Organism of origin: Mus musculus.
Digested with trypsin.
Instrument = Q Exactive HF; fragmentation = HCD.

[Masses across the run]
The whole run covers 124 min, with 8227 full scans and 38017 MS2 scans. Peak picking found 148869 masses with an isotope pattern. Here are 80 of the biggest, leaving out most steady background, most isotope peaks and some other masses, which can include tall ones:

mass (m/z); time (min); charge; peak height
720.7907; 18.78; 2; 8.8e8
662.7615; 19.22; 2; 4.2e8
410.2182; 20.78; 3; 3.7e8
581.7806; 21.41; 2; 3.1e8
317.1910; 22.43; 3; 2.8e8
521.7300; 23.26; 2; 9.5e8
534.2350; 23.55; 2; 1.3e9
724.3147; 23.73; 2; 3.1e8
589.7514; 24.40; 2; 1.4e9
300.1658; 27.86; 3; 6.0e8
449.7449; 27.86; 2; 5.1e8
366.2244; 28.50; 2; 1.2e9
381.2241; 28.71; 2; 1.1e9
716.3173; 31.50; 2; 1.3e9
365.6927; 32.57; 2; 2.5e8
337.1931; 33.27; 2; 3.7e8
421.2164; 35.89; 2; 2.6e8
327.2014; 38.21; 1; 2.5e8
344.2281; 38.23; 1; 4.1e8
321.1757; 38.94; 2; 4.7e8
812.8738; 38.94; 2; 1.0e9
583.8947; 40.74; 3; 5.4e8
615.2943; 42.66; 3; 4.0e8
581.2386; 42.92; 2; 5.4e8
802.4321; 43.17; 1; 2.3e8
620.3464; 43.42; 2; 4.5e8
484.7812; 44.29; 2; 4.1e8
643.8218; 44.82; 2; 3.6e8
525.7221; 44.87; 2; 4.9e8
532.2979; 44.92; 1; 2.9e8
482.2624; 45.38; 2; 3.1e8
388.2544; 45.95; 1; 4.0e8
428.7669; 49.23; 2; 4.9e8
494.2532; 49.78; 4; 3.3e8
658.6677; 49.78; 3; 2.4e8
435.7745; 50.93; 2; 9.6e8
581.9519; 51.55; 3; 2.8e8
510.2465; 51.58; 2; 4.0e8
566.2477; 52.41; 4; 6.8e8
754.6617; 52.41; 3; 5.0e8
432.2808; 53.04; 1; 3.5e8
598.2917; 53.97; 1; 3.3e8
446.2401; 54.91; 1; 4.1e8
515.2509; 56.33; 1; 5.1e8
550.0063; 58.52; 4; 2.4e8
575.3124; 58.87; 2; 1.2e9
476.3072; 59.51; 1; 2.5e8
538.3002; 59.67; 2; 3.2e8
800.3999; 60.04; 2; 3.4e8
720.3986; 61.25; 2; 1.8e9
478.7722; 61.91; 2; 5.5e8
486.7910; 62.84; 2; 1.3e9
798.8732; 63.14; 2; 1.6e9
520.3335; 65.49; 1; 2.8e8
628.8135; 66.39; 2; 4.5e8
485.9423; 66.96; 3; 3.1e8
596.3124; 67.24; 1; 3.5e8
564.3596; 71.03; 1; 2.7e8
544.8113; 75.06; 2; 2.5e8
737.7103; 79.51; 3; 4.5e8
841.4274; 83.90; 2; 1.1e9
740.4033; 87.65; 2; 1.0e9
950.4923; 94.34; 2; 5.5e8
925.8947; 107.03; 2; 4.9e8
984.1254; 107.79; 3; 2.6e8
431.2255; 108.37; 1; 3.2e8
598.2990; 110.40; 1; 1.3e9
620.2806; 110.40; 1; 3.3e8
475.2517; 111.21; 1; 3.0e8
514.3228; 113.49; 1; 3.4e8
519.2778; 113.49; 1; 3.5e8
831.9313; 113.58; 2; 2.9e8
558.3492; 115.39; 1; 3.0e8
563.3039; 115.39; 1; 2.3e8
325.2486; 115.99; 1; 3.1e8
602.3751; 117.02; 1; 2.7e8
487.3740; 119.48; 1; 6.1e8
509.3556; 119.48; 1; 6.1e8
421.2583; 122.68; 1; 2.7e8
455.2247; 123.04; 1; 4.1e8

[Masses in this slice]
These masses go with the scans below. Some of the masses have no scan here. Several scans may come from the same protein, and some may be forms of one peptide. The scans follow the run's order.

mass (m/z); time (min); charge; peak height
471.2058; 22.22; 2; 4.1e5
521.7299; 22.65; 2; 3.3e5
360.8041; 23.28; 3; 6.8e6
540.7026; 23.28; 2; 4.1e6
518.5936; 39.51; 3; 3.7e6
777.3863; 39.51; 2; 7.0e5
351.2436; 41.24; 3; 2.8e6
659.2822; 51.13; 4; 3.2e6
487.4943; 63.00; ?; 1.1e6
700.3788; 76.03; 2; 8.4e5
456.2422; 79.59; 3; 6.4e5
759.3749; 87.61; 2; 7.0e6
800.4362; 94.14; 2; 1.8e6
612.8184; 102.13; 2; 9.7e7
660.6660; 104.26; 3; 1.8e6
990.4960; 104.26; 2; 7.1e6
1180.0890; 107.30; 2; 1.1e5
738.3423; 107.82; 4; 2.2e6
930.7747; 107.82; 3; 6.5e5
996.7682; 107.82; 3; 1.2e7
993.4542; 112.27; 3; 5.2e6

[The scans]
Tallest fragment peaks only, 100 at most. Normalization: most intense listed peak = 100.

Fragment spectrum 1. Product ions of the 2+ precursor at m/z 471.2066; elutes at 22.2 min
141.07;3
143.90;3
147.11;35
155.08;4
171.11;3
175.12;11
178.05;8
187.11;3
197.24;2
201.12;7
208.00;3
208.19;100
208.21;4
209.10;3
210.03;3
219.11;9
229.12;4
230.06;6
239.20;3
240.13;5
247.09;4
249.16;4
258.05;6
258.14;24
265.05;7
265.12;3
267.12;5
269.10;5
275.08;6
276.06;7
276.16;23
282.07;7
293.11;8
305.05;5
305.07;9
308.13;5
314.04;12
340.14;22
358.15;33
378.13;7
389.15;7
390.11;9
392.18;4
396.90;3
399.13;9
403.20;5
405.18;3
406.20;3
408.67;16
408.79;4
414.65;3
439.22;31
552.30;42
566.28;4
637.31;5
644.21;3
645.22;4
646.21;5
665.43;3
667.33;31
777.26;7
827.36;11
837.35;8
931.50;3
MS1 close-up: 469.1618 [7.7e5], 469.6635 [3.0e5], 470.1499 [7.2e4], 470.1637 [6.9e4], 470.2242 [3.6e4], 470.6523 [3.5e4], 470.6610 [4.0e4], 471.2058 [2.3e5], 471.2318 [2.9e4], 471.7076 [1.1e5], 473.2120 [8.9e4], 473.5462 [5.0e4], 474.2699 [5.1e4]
Marked peaks: 552.30 (y4+); 147.11 (y1+); 439.22 (y3+); 667.33 (y5+); 258.14 (y2-H2O+); 276.16 (y2+); 827.36 (y6+); 390.11 (b3+); 389.15 (internal C(cam)DL); 275.08 (b2+); 258.05 (b2-NH3+); 392.18 (internal DLY); 247.09 (a2+); 406.20 (internal LYE); 405.18 (y6-H2O++)
Potential peptides:
* NC(cam)DLYEK (confidence 99%)
Protein: Albumin (Alb, P07724)

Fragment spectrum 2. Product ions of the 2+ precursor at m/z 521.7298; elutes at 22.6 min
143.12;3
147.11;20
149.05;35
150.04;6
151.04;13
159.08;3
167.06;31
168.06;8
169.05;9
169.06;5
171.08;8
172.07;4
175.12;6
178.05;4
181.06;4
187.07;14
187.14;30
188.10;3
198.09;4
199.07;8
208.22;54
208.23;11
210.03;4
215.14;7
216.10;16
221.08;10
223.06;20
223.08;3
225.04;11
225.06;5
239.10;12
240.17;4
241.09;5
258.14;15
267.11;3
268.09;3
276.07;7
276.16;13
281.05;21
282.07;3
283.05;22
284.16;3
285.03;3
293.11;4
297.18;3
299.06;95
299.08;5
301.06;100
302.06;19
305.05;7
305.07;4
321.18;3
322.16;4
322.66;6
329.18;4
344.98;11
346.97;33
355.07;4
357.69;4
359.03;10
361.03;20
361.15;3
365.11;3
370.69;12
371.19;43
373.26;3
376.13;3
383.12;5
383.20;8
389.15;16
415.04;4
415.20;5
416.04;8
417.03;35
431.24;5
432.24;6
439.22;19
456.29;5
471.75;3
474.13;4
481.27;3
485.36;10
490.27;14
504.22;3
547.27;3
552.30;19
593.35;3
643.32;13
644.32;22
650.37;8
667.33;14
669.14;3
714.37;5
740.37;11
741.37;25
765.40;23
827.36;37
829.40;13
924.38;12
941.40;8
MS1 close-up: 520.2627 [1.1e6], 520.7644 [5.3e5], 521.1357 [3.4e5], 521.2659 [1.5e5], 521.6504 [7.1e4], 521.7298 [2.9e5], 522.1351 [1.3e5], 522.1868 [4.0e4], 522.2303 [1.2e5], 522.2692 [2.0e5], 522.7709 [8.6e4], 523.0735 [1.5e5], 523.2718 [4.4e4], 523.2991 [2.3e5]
Compared with scan 1, the neutral mass is about 101.05 Da heavier. Shared peaks include scan 1's y1+, y2+, y3+, y4+, y5+ and y6+. Shifted by that mass: scan 1's b2+ to 376.13 (b3+ here).
Marked peaks: 827.36 (y6+); 147.11 (y1+); 552.30 (y4+); 439.22 (y3+); 216.10 (b2+); 258.14 (y2-H2O+); 667.33 (y5+); 276.16 (y2+); 924.38 (y7-NH3+); 199.07 (b2-NH3+); 941.40 (y7+); 474.13 (b4-NH3+); 198.09 (b2-H2O+); 376.13 (b3+); 188.10 (a2+)
Potential peptides:
* TNC(cam)DLYEK (confidence 99%)
Protein: Albumin (Alb, P07724)

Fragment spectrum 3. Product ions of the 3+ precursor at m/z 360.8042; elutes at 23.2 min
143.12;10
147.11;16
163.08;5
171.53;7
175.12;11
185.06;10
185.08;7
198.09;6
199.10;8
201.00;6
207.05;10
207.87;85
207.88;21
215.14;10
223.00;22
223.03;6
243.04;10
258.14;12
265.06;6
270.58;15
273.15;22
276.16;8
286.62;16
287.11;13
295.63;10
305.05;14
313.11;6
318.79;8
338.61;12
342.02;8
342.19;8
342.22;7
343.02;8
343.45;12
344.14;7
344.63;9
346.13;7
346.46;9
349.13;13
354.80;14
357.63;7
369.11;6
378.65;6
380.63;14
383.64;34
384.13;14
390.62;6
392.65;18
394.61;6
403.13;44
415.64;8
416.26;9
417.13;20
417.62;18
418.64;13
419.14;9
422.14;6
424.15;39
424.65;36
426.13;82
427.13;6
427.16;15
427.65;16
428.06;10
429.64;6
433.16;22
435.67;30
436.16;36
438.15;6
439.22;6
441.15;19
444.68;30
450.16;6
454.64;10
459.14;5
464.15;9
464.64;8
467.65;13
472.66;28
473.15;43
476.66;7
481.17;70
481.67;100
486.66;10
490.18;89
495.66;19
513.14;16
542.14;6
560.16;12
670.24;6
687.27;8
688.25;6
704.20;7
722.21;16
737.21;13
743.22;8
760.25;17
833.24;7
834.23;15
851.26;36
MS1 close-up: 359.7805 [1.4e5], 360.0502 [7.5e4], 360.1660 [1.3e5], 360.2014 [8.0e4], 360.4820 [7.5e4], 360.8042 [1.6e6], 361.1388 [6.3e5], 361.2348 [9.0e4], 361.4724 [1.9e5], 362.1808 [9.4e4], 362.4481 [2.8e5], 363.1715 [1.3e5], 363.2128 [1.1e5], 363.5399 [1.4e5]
Relative to scan 2, the neutral mass is about 37.95 Da heavier. The peaks in common include scan 2's y1+, y2+ and y3+.
Marked peaks: 481.67 (y7-NH3++); 490.18 (y7++); 481.17 (y7-H2O++); 424.15 (y6-H2O++); 424.65 (y6-NH3++); 433.16 (y6++); 147.11 (y1+); 354.80 (precursor-H2O+++); 258.14 (y2-H2O+); 428.06 (internal NC(cam)D(ca)); 344.63 (y5-NH3++); 687.27 (y5-H2O+); 276.16 (y2+); 344.14 (y5-H2O++); 688.25 (y5-NH3+); 439.22 (y3+); 198.09 (b2-H2O+)
Potential peptides:
* TNC(cam)DLYEK plus a calcium ion in place of two protons (+37.947 Da), site not determined (confidence 90%)
Protein: Albumin (Alb, P07724)

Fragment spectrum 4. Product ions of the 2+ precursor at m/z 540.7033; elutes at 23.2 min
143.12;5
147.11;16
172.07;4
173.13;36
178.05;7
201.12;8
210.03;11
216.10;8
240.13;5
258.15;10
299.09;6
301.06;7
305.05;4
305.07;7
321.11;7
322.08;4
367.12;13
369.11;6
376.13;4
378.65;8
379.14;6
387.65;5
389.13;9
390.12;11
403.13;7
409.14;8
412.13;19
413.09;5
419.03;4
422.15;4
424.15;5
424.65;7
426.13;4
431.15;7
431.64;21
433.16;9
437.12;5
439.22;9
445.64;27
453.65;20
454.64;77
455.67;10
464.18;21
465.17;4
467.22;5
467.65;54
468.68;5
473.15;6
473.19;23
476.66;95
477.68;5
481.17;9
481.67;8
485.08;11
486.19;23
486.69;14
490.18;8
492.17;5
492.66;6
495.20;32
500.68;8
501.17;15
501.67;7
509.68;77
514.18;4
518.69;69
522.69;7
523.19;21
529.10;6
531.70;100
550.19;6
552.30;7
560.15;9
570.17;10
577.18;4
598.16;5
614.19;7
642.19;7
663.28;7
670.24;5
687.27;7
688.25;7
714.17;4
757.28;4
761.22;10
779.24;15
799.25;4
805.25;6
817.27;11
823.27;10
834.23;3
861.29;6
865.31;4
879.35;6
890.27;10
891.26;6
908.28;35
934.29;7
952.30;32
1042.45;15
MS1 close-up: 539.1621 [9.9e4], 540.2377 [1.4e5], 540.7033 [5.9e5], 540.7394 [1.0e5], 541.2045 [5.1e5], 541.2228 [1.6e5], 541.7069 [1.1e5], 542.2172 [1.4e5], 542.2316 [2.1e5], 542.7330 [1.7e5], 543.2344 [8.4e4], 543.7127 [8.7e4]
Same neutral mass as scan 3, at another charge and at about the same time. Shared peaks include scan 3's y1+, y3+, y6++ and y7++.
Marked peaks: 531.70 (precursor-H2O++); 147.11 (y1+); 258.15 (y2-H2O+); 481.17 (y7-H2O++); 439.22 (y3+); 433.16 (y6++); 216.10 (b2+); 490.18 (y7++); 481.67 (y7-NH3++); 687.27 (y5-H2O+); 552.30 (y4+); 934.29 (b7+); 642.19 (b5+); 688.25 (y5-NH3+); 614.19 (a5+); 424.65 (y6-NH3++); 805.25 (b6+); 529.10 (b4+); 424.15 (y6-H2O++); 376.13 (b3+); 865.31 (y6+)
Potential peptides:
* TNC(cam)DLYEK with a calcium ion in place of two protons (+37.947 Da); the site is not settled (confidence 75%)
Protein: Albumin (Alb, P07724), if the peptide is right

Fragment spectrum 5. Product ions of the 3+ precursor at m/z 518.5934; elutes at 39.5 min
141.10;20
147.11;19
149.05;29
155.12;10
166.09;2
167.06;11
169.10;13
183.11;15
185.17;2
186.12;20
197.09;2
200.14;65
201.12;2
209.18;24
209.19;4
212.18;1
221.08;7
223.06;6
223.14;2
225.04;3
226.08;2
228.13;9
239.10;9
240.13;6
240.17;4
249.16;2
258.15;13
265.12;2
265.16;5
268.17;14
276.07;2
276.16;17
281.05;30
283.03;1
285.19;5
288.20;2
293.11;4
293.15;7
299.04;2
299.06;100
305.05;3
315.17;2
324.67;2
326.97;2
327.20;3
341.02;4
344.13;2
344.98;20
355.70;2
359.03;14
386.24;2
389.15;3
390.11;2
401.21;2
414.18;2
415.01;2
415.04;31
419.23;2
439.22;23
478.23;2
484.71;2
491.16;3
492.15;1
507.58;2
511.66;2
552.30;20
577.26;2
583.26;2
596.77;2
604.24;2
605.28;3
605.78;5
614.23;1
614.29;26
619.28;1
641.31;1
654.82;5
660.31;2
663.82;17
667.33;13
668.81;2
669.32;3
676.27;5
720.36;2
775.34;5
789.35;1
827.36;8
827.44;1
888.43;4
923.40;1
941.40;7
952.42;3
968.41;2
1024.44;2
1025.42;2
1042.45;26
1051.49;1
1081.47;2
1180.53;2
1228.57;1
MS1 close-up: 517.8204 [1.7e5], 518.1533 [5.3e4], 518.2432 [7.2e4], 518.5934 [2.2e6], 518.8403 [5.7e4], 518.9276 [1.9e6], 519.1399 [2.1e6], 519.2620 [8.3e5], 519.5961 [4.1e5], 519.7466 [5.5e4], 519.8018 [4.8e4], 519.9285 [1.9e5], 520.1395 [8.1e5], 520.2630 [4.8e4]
Against scan 2, this peptide measures about 511.31 Da heavier. Recurring here: that scan's y1+, y2+, y3+, y4+, y5+, y6+ and y7+.
Marked peaks: 200.14 (a2+); 1042.45 (y8+); 614.29 (y9++); 439.22 (y3+); 552.30 (y4+); 147.11 (y1+); 663.82 (y10++); 276.16 (y2+); 667.33 (y5+); 258.15 (y2-H2O+); 228.13 (b2+); 827.36 (y6+); 941.40 (y7+); 605.78 (y9-NH3++); 654.82 (y10-H2O++); 389.15 (internal C(cam)DL); 605.28 (y9-H2O++); 491.16 (internal TNC(cam)D); 327.20 (b3+); 720.36 (y11++); 1025.42 (y8-NH3+); 1024.44 (y8-H2O+); 414.18 (y6++); 386.24 (internal VK(cam)T); 401.21 (internal K(cam)TN); 390.11 (internal NC(cam)D); 355.70 (b6-NH3++); 923.40 (y7-H2O+)
Potential peptides:
* NLVK(cam)TNC(cam)DLYEK (confidence 90%)
Protein: Albumin (Alb, P07724)

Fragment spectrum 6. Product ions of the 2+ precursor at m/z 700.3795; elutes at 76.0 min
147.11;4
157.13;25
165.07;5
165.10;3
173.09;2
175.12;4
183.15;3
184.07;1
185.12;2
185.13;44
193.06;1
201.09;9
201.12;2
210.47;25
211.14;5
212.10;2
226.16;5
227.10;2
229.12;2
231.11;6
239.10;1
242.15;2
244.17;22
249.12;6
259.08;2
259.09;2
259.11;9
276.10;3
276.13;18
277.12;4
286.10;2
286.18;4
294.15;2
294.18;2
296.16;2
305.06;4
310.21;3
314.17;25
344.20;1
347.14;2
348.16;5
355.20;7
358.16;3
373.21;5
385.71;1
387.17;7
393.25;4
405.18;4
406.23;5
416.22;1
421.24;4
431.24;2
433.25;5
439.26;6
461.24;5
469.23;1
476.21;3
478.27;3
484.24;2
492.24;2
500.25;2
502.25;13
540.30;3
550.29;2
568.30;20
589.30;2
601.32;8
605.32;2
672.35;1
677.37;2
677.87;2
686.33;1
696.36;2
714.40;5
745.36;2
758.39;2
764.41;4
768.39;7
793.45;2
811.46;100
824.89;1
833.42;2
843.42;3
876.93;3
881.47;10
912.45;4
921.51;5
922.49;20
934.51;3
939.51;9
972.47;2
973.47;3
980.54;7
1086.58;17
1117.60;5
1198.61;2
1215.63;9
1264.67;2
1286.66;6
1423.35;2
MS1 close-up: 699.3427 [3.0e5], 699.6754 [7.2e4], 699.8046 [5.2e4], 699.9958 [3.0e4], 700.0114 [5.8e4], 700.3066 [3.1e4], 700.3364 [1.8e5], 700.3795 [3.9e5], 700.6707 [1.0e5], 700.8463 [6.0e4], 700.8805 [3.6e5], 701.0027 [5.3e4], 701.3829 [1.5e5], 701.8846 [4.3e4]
Marked peaks: 811.46 (y7+); 185.13 (b2+); 157.13 (a2+); 314.17 (b3+); 244.17 (y2+); 922.49 (y8-NH3+); 568.30 (internal PLVEE); 276.13 (internal FQ); 1086.58 (y9+); 502.25 (y4+); 881.47 (b8-NH3+); 939.51 (y8+); 1215.63 (y10+); 201.09 (internal AE); 259.11 (internal EF-H2O); 601.32 (y5+); 387.17 (internal EFQ-H2O); 355.20 (y3-H2O+); 249.12 (internal EF-CO); 1286.66 (y11+); 439.26 (internal PLVE); 211.14 (internal PL); 406.23 (y7++); 714.40 (y6+); 461.24 (b4+); 373.21 (y3+); 348.16 (internal AEF); 433.25 (a4+); 226.16 (y2-H2O+); 921.51 (y8-H2O+); 405.18 (internal EFQ); 286.18 (a3+); 277.12 (internal EF); 147.11 (y1+); 476.21 (internal AEFQ); 183.15 (internal PL-CO); 310.21 (internal PLV); 358.16 (internal VEE); 201.12 (internal VE-CO); 1198.61 (y10-NH3+); 589.30 (b5+); 793.45 (y7-H2O+); 259.09 (internal EE); 296.16 (b3-H2O+); 227.10 (internal EP); 484.24 (y4-H2O+); 173.09 (internal AE-CO); 229.12 (internal VE)
Potential peptides:
* LAEFQPLVEEPK (confidence 99%)
Protein: Albumin (Alb, P07724)

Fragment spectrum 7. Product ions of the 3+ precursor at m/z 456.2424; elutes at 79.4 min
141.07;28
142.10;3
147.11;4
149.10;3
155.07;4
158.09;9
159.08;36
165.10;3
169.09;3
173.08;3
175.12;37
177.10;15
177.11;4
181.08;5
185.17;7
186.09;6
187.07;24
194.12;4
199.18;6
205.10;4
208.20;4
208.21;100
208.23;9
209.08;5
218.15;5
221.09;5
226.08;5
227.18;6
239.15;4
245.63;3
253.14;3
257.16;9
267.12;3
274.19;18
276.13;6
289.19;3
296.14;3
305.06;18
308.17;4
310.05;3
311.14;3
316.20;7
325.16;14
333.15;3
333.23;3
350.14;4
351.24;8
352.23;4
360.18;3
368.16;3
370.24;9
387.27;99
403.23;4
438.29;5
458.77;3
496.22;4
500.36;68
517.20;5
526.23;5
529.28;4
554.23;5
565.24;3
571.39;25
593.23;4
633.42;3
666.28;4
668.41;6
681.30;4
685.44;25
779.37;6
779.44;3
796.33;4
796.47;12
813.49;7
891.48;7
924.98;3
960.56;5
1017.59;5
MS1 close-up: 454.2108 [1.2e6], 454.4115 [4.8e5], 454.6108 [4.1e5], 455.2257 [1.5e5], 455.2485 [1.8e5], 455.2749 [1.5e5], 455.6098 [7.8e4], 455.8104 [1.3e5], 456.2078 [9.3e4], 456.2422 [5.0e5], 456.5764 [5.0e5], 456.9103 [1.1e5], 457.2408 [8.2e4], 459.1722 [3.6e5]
Marked peaks: 387.27 (y3+); 500.36 (y4+); 175.12 (y1+); 159.08 (a2+); 685.44 (y6+); 571.39 (y5+); 187.07 (b2+); 274.19 (y2+); 177.10 (internal GF-CO); 796.47 (y7-NH3+); 257.16 (y2-NH3+); 158.09 (y1-NH3+); 370.24 (y3-NH3+); 813.49 (y7+); 227.18 (internal IL); 276.13 (internal FQ); 668.41 (y6-NH3+); 199.18 (internal IL-CO); 186.09 (internal NA); 554.23 (b5+); 526.23 (a5+); 221.09 (internal YG); 1017.59 (y9+); 960.56 (y8+); 796.33 (b7+); 496.22 (internal YGFQ); 205.10 (internal GF); 350.14 (b3+); 368.16 (internal YGF); 333.15 (internal GFQ)
Potential peptides:
* GEYGFQNAILVR (confidence 50%)
* GEYGFQNALIVR (confidence 50%)
The sequence fits with Ile and with Leu.
Protein: Albumin (Alb, P07724)

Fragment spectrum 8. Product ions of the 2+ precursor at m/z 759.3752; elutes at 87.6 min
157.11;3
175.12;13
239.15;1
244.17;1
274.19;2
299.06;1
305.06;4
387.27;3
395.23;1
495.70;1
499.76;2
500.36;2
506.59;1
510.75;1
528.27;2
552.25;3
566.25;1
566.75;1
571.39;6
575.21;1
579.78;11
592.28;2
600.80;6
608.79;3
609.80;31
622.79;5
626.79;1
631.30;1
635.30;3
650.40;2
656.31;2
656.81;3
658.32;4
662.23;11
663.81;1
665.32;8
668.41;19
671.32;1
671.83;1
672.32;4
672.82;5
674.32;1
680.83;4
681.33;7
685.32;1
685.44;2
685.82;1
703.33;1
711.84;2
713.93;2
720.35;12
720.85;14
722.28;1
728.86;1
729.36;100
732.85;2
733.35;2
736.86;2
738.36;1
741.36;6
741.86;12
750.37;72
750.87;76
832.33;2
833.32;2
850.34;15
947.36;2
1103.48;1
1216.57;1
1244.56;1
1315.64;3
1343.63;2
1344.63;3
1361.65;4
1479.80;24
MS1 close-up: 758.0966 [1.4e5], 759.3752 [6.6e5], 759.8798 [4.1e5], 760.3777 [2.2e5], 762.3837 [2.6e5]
Marked peaks: none made
Potential peptides: no reliable match

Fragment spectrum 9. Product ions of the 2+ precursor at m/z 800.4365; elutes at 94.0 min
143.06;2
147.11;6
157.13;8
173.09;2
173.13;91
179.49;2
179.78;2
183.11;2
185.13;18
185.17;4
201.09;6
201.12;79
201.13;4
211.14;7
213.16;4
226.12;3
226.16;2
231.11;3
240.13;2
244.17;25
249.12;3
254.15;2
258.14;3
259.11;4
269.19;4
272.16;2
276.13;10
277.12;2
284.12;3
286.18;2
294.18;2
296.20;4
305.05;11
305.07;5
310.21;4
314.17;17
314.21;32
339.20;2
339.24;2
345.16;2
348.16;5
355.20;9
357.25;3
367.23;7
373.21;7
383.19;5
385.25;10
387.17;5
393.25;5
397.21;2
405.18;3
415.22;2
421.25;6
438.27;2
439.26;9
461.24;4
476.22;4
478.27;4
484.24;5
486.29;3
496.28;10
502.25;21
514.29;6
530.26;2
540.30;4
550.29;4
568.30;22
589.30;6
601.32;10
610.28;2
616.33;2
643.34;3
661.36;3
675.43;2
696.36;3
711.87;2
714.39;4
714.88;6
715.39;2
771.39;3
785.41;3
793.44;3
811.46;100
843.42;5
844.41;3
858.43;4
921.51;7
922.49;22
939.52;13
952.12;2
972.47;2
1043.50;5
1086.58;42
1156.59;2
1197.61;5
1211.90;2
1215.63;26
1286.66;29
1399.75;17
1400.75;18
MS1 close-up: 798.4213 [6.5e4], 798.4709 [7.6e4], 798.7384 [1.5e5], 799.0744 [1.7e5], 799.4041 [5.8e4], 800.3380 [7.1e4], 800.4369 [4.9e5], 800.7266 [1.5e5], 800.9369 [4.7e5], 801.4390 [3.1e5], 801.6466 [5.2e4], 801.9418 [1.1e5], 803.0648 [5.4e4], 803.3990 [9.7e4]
Against scan 6, the neutral mass is about 200.11 Da heavier. Recurring here: scan 6's y3+, y4+, y5+, y7+, y8+, y9+, y10+ and y11+. Shifted by that mass: scan 6's b2+ to 385.25 (b4+ here), b3+ to 514.29 (b5+ here), b4+ to 661.36 (b6+ here).
Marked peaks: 811.46 (y7+); 173.13 (a2+); 201.12 (b2+); 1086.58 (y9+); 314.21 (b3+); 1286.66 (y11+); 1215.63 (y10+); 244.17 (y2+); 922.49 (y8-NH3+); 568.30 (internal PLVEE); 502.25 (y4+); 185.13 (internal LA); 1400.75 (y12+ M+1); 1399.75 (y12+); 314.17 (internal LAE); 939.52 (y8+); 601.32 (y5+); 496.28 (b5-H2O+); 276.13 (internal FQ); 385.25 (b4+); 355.20 (y3-H2O+); 439.26 (internal PLVE); 157.13 (internal LA-CO); 921.51 (y8-H2O+); 367.23 (b4-H2O+); 373.21 (y3+); 211.14 (internal PL); 201.09 (internal AE); 147.11 (y1+); 514.29 (b5+); 1197.61 (y10-H2O+); 484.24 (y4-H2O+); 348.16 (internal AEF); 387.17 (internal EFQ-H2O); 296.20 (b3-H2O+); 259.11 (internal EF-H2O); 185.17 (internal VL-CO); 310.21 (internal PLV); 476.22 (internal AEFQ); 213.16 (internal VL); 461.24 (internal LAEF); 226.12 (internal QP); 405.18 (internal EFQ); 643.34 (b6-H2O+); 249.12 (internal EF-CO); 793.44 (y7-H2O+); 357.25 (a4+); 486.29 (a5+); 661.36 (b6+); 339.20 (internal QPL); 438.27 (internal QPLV); 226.16 (y2-H2O+); 277.12 (internal EF); 173.09 (internal AE-CO); 183.11 (b2-H2O+)
Potential peptides:
* TVLAEFQPLVEEPK (confidence 99%)
Protein: Albumin (Alb, P07724)

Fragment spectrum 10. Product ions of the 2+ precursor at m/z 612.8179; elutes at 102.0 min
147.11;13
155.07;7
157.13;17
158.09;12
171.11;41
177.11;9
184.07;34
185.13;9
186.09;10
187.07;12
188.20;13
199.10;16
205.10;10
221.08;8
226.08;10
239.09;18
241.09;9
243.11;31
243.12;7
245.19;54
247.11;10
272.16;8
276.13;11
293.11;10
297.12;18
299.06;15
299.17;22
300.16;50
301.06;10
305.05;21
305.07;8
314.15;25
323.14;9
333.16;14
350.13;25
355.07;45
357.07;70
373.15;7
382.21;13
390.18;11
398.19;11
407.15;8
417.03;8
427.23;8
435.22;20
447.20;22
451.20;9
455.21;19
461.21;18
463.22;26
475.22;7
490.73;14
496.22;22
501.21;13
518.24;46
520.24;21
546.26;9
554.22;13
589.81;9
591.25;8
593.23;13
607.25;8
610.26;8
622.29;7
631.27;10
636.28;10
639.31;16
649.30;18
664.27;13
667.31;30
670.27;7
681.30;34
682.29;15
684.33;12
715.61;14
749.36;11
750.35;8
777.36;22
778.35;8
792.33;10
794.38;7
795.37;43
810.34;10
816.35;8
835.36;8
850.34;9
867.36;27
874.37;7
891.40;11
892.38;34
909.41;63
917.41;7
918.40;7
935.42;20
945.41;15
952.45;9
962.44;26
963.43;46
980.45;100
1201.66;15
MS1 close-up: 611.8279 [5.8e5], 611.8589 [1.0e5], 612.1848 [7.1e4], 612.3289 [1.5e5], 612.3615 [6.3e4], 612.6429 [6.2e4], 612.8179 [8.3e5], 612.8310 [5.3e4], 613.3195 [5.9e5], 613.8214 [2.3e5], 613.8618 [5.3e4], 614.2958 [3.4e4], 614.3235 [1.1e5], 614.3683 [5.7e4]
Marked peaks: 980.45 (b9+); 909.41 (b8+); 245.19 (y2+); 300.16 (b3+); 963.43 (b9-NH3+); 795.37 (b7+); 171.11 (b2+); 892.38 (b8-NH3+); 667.31 (b6+); 962.44 (b9-H2O+); 463.22 (b4+); 350.13 (internal GEY); 314.15 (internal QNA); 496.22 (internal YGFQ); 299.17 (internal NAI); 447.20 (internal GFQN); 777.36 (b7-H2O+); 520.24 (b5+); 435.22 (a4+); 649.30 (b6-H2O+); 461.21 (internal FQNA); 639.31 (a6+); 333.16 (internal GFQ); 891.40 (b8-H2O+); 390.18 (internal FQN); 952.45 (a9+); 272.16 (a3+); 427.23 (internal QNAI); 407.15 (internal GEYG)
Potential peptides:
* LGEYGFQNAIL (confidence 50%)
* LGEYGFQNALI (confidence 50%)
The sequence fits with Ile and with Leu.
Protein: Albumin (Alb, P07724)

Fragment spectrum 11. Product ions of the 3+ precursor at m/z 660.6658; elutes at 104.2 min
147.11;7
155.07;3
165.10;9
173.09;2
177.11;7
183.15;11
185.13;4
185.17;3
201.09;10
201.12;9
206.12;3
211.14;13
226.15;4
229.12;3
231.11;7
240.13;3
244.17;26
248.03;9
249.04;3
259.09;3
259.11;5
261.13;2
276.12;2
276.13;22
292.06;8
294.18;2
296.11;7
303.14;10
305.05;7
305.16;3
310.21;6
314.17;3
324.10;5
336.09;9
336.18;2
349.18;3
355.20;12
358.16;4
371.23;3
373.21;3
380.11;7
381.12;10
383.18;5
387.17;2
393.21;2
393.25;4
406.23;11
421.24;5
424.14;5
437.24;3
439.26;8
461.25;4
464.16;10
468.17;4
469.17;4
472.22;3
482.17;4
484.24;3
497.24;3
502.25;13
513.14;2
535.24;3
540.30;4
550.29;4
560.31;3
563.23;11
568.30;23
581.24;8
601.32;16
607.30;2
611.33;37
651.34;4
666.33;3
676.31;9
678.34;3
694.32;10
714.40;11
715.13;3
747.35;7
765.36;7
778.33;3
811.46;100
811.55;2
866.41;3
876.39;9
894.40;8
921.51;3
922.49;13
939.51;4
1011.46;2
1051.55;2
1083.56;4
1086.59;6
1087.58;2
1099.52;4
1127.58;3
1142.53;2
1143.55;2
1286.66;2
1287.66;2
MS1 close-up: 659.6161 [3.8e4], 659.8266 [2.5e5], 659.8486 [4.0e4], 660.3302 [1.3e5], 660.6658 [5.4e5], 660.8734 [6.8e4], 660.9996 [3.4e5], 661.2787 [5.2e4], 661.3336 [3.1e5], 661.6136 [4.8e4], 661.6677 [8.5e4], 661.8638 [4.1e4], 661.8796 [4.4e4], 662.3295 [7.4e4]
Against scan 9, this peptide measures about 380.12 Da heavier. Shared peaks include that scan's y2+, y3+, y4+, y5+, y7+, y8+, y9+ and y11+. Shifted by that mass: that scan's b2+ to 581.24 (b5+ here), b3+ to 694.32 (b6+ here), b4+ to 765.36 (b7+ here), b5+ to 894.40 (b8+ here).
Marked peaks: 811.46 (y7+); 244.17 (y2+); 568.30 (internal PLVEE); 276.13 (internal FQ); 601.32 (y5+); 211.14 (internal PL); 502.25 (y4+); 922.49 (y8-NH3+); 355.20 (y3-H2O+); 563.23 (b5-H2O+); 183.15 (internal PL-CO); 714.40 (y6+); 406.23 (y7++); 694.32 (b6+); 381.12 (b3+); 464.16 (b4-H2O+); 201.09 (internal AE); 676.31 (b6-H2O+); 201.12 (internal TV); 876.39 (b8-H2O+); 894.40 (b8+); 439.26 (internal PLVE); 581.24 (b5+); 747.35 (b7-H2O+); 296.11 (a2+); 765.36 (b7+); 147.11 (y1+); 310.21 (internal PLV); 1086.59 (y9+); 324.10 (b2+); 482.17 (b4+); 226.15 (y2-H2O+); 185.13 (internal LA); 461.25 (y8-H2O++); 939.51 (y8+); 358.16 (internal VEE); 373.21 (y3+); 229.12 (internal VE); 484.24 (y4-H2O+); 371.23 (internal GTVL); 314.17 (internal LAE); 921.51 (y8-H2O+); 259.09 (internal EE); 866.41 (a8+); 666.33 (a6+); 173.09 (internal AE-CO); 1287.66 (y11+ M+1); 1286.66 (y11+)
Potential peptides:
* C(cam)YGTVLAEFQPLVEEPK (confidence 99%)
Protein: Albumin (Alb, P07724)

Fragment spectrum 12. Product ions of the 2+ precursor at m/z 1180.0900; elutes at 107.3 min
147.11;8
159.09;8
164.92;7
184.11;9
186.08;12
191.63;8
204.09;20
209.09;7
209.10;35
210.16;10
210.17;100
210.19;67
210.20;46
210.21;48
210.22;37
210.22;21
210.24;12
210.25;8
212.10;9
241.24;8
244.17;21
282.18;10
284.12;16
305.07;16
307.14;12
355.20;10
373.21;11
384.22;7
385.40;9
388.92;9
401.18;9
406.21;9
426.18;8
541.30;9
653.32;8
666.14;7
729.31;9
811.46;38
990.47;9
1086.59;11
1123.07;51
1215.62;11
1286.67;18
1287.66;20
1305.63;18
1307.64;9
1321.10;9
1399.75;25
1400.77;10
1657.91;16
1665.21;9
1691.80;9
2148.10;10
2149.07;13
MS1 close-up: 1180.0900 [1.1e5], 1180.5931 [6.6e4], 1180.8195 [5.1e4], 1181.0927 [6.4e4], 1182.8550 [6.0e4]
Relative to scan 11, this peptide measures about 379.19 Da heavier. Shared peaks include that scan's y1+, y2+, y3+, y7+, y9+ and y11+.
Marked peaks: 1123.07 (y20++); 811.46 (y7+); 1399.75 (y12+); 244.17 (y2+); 1286.67 (y11+); 1215.62 (y10+); 1086.59 (y9+); 373.21 (y3+); 355.20 (y3-H2O+); 184.11 (a2+); 212.10 (b2+); 147.11 (y1+); 426.18 (internal PPAC(cam))
Potential peptides:
* NPPAC(cam)YGTVLAEFQPLVEEPK (confidence 99%)
Protein: Albumin (Alb, P07724)

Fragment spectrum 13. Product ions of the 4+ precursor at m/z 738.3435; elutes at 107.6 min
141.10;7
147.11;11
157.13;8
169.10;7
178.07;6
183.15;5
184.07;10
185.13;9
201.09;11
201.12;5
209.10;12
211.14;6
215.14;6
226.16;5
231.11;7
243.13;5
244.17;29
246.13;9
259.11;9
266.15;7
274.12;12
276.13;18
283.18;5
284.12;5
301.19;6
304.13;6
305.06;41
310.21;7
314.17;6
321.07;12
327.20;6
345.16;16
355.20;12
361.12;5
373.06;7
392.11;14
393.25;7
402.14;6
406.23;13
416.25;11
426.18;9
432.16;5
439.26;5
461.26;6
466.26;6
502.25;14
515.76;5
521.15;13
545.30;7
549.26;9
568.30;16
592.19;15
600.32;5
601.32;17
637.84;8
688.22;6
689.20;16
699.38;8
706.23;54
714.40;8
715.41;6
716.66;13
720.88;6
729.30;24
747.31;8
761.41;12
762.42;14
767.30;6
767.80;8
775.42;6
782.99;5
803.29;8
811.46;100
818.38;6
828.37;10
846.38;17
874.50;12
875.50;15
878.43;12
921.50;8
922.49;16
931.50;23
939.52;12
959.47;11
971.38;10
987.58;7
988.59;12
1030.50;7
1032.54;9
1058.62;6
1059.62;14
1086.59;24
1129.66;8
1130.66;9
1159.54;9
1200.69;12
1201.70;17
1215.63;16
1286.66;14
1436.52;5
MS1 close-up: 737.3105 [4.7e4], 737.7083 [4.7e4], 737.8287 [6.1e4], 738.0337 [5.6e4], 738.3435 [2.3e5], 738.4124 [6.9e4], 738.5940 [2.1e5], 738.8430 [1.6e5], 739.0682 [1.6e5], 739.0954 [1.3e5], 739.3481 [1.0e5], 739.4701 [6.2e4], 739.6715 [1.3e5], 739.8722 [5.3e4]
Compared with scan 12, the neutral mass is about 591.18 Da heavier. Recurring here: scan 12's y1+, y2+, y7+, y9+, y10+ and y11+. Shifted by that mass: that scan's b2+ to 803.29 (b7+ here).
Marked peaks: 811.46 (y7+); 706.23 (b6+); 244.17 (y2+); 1086.59 (y9+); 601.32 (y5+); 568.30 (internal PLVEE); 922.49 (y8-NH3+); 1215.63 (y10+); 689.20 (b6-NH3+); 592.19 (b5+); 1286.66 (y11+); 502.25 (y4+); 392.11 (b3+); 406.23 (y7++); 521.15 (b4+); 321.07 (b2+); 355.20 (y3-H2O+); 939.52 (y8+); 147.11 (y1+); 971.38 (b9+); 426.18 (internal PPAC(cam)); 803.29 (b7+); 921.50 (y8-H2O+); 266.15 (internal PPA); 310.21 (internal PLV); 461.26 (y8-H2O++); 314.17 (internal LAE); 688.22 (b6-H2O+); 439.26 (internal PLVE); 361.12 (internal C(cam)AE); 226.16 (y2-H2O+); 432.16 (internal C(cam)AEA)
Potential peptides:
* C(cam)C(cam)AEANPPAC(cam)YGTVLAEFQPLVEEPK (confidence 99%)
Protein: Albumin (Alb, P07724)

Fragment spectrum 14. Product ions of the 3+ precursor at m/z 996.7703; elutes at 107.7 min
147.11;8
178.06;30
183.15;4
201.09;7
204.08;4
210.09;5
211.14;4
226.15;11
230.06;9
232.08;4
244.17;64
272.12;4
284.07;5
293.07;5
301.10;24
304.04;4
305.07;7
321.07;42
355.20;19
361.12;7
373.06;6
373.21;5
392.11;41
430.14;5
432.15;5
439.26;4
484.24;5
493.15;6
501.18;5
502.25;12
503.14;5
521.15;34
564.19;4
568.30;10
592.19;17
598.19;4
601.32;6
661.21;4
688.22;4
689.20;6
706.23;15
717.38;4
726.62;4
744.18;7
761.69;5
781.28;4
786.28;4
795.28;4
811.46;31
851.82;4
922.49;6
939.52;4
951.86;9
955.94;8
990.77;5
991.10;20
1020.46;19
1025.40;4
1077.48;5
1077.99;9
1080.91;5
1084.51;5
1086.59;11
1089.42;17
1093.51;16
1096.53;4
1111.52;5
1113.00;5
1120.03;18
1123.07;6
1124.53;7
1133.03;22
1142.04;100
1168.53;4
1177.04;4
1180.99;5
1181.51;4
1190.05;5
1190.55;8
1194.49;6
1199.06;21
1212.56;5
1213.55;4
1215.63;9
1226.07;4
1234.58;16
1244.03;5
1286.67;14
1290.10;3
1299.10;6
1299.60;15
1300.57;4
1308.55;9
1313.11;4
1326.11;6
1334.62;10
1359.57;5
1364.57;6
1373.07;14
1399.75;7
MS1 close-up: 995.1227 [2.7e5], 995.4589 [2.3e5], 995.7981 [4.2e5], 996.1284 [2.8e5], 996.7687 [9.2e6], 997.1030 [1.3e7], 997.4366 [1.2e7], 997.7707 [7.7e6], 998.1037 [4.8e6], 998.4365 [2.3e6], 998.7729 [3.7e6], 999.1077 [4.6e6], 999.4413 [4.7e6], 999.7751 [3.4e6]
Marked peaks: none made
Potential peptides: unknown

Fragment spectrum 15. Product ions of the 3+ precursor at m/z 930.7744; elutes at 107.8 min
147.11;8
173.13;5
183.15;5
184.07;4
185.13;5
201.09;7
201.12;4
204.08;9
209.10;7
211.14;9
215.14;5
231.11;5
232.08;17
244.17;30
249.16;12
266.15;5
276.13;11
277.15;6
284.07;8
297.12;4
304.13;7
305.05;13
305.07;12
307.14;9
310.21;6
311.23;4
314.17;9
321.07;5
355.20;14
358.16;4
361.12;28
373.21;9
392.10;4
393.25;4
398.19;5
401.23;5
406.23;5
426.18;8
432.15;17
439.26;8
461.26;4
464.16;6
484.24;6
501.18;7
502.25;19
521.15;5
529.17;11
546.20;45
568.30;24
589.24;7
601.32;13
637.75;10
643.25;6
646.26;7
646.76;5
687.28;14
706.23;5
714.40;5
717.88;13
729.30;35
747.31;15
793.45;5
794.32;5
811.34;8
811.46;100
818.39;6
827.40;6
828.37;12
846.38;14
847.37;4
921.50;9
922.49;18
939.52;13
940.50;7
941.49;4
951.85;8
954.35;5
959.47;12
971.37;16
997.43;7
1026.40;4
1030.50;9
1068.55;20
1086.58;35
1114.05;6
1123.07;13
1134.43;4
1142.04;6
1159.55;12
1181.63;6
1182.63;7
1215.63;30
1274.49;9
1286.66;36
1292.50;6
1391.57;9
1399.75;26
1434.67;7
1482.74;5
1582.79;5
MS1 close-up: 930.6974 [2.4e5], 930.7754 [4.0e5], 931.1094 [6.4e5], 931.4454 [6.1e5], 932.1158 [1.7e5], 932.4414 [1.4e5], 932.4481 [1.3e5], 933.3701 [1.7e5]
Compared with scan 13, the neutral mass is about 160.04 Da lighter. The two peak together, so the shorter may have broken off the longer in the ion source. Shared peaks include that scan's y4+, y5+, y7+, y7++, y8+, y9+, y10+ and y11+. Shifted by that mass: scan 13's b6+ to 546.20 (b5+ here), b7+ to 643.25 (b6+ here), b9+ to 811.34 (b8+ here).
Marked peaks: 811.46 (y7+); 546.20 (b5+); 1286.66 (y11+); 1086.58 (y9+); 244.17 (y2+); 1215.63 (y10+); 361.12 (b3+); 1399.75 (y12+); 568.30 (internal PLVEE); 502.25 (y4+); 922.49 (y8-NH3+); 432.15 (b4+); 232.08 (b2+); 971.37 (b9+); 355.20 (y3-H2O+); 939.52 (y8+); 1123.07 (y20++); 601.32 (y5+); 529.17 (b5-NH3+); 276.13 (internal FQ); 1391.57 (b13+); 1274.49 (b12-H2O+); 211.14 (internal PL); 314.17 (internal LAE); 373.21 (y3+); 204.08 (a2+); 426.18 (internal PPAC(cam)); 147.11 (y1+); 439.26 (internal PLVE); 811.34 (b8+); 646.26 (internal PPAC(cam)YG); 201.09 (internal AE); 589.24 (internal PPAC(cam)Y); 1114.05 (y20-H2O++); 643.25 (b6+); 1292.50 (b12+); 310.21 (internal PLV); 484.24 (y4-H2O+); 794.32 (b8-NH3+); 185.13 (internal LA); 266.15 (internal PPA); 183.15 (internal PL-CO); 954.35 (b9-NH3+); 714.40 (y6+); 173.13 (internal TV-CO); 406.23 (y7++); 793.45 (y7-H2O+); 201.12 (internal TV); 461.26 (y8-H2O++); 358.16 (internal VEE); 1134.43 (b10+)
Potential peptides:
* C(cam)AEANPPAC(cam)YGTVLAEFQPLVEEPK (confidence 99%)
Protein: Albumin (Alb, P07724)

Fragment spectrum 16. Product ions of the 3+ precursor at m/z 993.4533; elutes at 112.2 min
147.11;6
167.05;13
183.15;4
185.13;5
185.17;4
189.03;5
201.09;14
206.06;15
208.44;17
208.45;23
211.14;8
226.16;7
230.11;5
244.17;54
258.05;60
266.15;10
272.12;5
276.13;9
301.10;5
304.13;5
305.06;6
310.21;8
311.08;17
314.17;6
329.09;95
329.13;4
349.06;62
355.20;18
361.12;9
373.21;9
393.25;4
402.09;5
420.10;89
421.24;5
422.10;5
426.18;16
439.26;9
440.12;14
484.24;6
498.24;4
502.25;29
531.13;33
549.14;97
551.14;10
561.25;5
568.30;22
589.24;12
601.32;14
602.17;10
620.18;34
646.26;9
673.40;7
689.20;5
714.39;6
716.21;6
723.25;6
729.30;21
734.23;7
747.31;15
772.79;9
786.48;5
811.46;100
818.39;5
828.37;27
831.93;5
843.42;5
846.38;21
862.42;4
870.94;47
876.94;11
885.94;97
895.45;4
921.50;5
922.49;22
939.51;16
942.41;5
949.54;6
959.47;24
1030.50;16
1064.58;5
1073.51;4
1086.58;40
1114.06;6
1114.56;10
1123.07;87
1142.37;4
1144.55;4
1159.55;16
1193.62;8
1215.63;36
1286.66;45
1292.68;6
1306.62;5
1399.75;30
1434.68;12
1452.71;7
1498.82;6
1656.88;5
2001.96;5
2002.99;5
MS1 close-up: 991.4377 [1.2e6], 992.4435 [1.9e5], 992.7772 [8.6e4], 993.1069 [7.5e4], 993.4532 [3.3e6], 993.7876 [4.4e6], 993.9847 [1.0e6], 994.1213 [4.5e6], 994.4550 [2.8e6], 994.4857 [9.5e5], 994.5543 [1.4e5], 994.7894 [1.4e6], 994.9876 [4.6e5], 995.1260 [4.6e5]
Compared with scan 13, the neutral mass is about 27.99 Da heavier. Shared peaks include that scan's y2+, y4+, y5+, y7+, y8+, y9+, y10+ and y11+. Moved by the same mass: scan 13's b2+ to 349.06, b3+ to 420.10, b4+ to 549.14, b5+ to 620.18, b6+ to 734.23.
Marked peaks: 811.46 (y7+); 549.14 (b4+); 420.10 (b3+); 1123.07 (y20++); 349.06 (b2+); 244.17 (y2+); 1286.66 (y11+); 1086.58 (y9+); 1215.63 (y10+); 620.18 (b5+); 531.13 (b4-H2O+); 1399.75 (y12+); 502.25 (y4+); 922.49 (y8-NH3+); 568.30 (internal PLVEE); 355.20 (y3-H2O+); 939.51 (y8+); 426.18 (internal PPAC(cam)); 201.09 (internal AE); 601.32 (y5+); 589.24 (internal PPAC(cam)Y); 1114.56 (y20-NH3++); 602.17 (b5-H2O+); 266.15 (internal PPA); 373.21 (y3+); 276.13 (internal FQ); 646.26 (internal PPAC(cam)YG); 439.26 (internal PLVE); 361.12 (internal C(cam)AE); 211.14 (internal PL); 310.21 (internal PLV); 734.23 (b6+); 226.16 (y2-H2O+); 147.11 (y1+); 314.17 (internal LAE); 484.24 (y4-H2O+); 1498.82 (y13+); 716.21 (b6-H2O+); 1114.06 (y20-H2O++); 272.12 (internal AEA); 1656.88 (y15+); 921.50 (y8-H2O+); 185.13 (internal LA); 189.03 (b1+); 402.09 (b3-H2O+); 183.15 (internal PL-CO); 1142.37 (b10-NH3+); 329.13 (internal PAC(cam))
Potential peptides:
* (fo)-C(cam)C(cam)AEANPPAC(cam)YGTVLAEFQPLVEEPK (confidence 90%)
Protein: Albumin (Alb, P07724)

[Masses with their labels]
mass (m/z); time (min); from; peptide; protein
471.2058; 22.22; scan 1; NC(cam)DLYEK; Alb
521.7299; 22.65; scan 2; TNC(cam)DLYEK; Alb
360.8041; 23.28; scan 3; TNC(cam)DLYEK with a calcium ion in place of two protons (+37.947 Da) (unlocalised); Alb
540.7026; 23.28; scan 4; TNC(cam)DLYEK plus a calcium ion in place of two protons (+37.947 Da), site not determined (uncertain); Alb, if the peptide is right
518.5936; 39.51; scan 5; NLVK(cam)TNC(cam)DLYEK; Alb
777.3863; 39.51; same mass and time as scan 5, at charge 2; NLVK(cam)TNC(cam)DLYEK; Alb
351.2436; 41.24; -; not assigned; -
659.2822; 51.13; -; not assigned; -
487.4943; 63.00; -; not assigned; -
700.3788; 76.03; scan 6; LAEFQPLVEEPK; Alb
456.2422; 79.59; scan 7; GEYGFQNAILVR (I or L uncertain); Alb
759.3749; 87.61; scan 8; not assigned; -
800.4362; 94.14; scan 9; TVLAEFQPLVEEPK; Alb
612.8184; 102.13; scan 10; LGEYGFQNAIL (I or L uncertain); Alb
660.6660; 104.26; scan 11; C(cam)YGTVLAEFQPLVEEPK; Alb
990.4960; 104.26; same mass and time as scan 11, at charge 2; C(cam)YGTVLAEFQPLVEEPK; Alb
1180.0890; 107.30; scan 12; NPPAC(cam)YGTVLAEFQPLVEEPK; Alb
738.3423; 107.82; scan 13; C(cam)C(cam)AEANPPAC(cam)YGTVLAEFQPLVEEPK; Alb
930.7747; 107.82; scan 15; C(cam)AEANPPAC(cam)YGTVLAEFQPLVEEPK; Alb
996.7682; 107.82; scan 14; not assigned; -
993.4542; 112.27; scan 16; (fo)-C(cam)C(cam)AEANPPAC(cam)YGTVLAEFQPLVEEPK; Alb

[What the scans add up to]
- Scans 1, 2, 3, 5, 6, 7, 9, 10, 11, 12, 13, 15 and 16: 11 peptides of Albumin (Alb, P07724). These scans cover residues 384-434 of its 608 residues. Scan 4 may belong here too.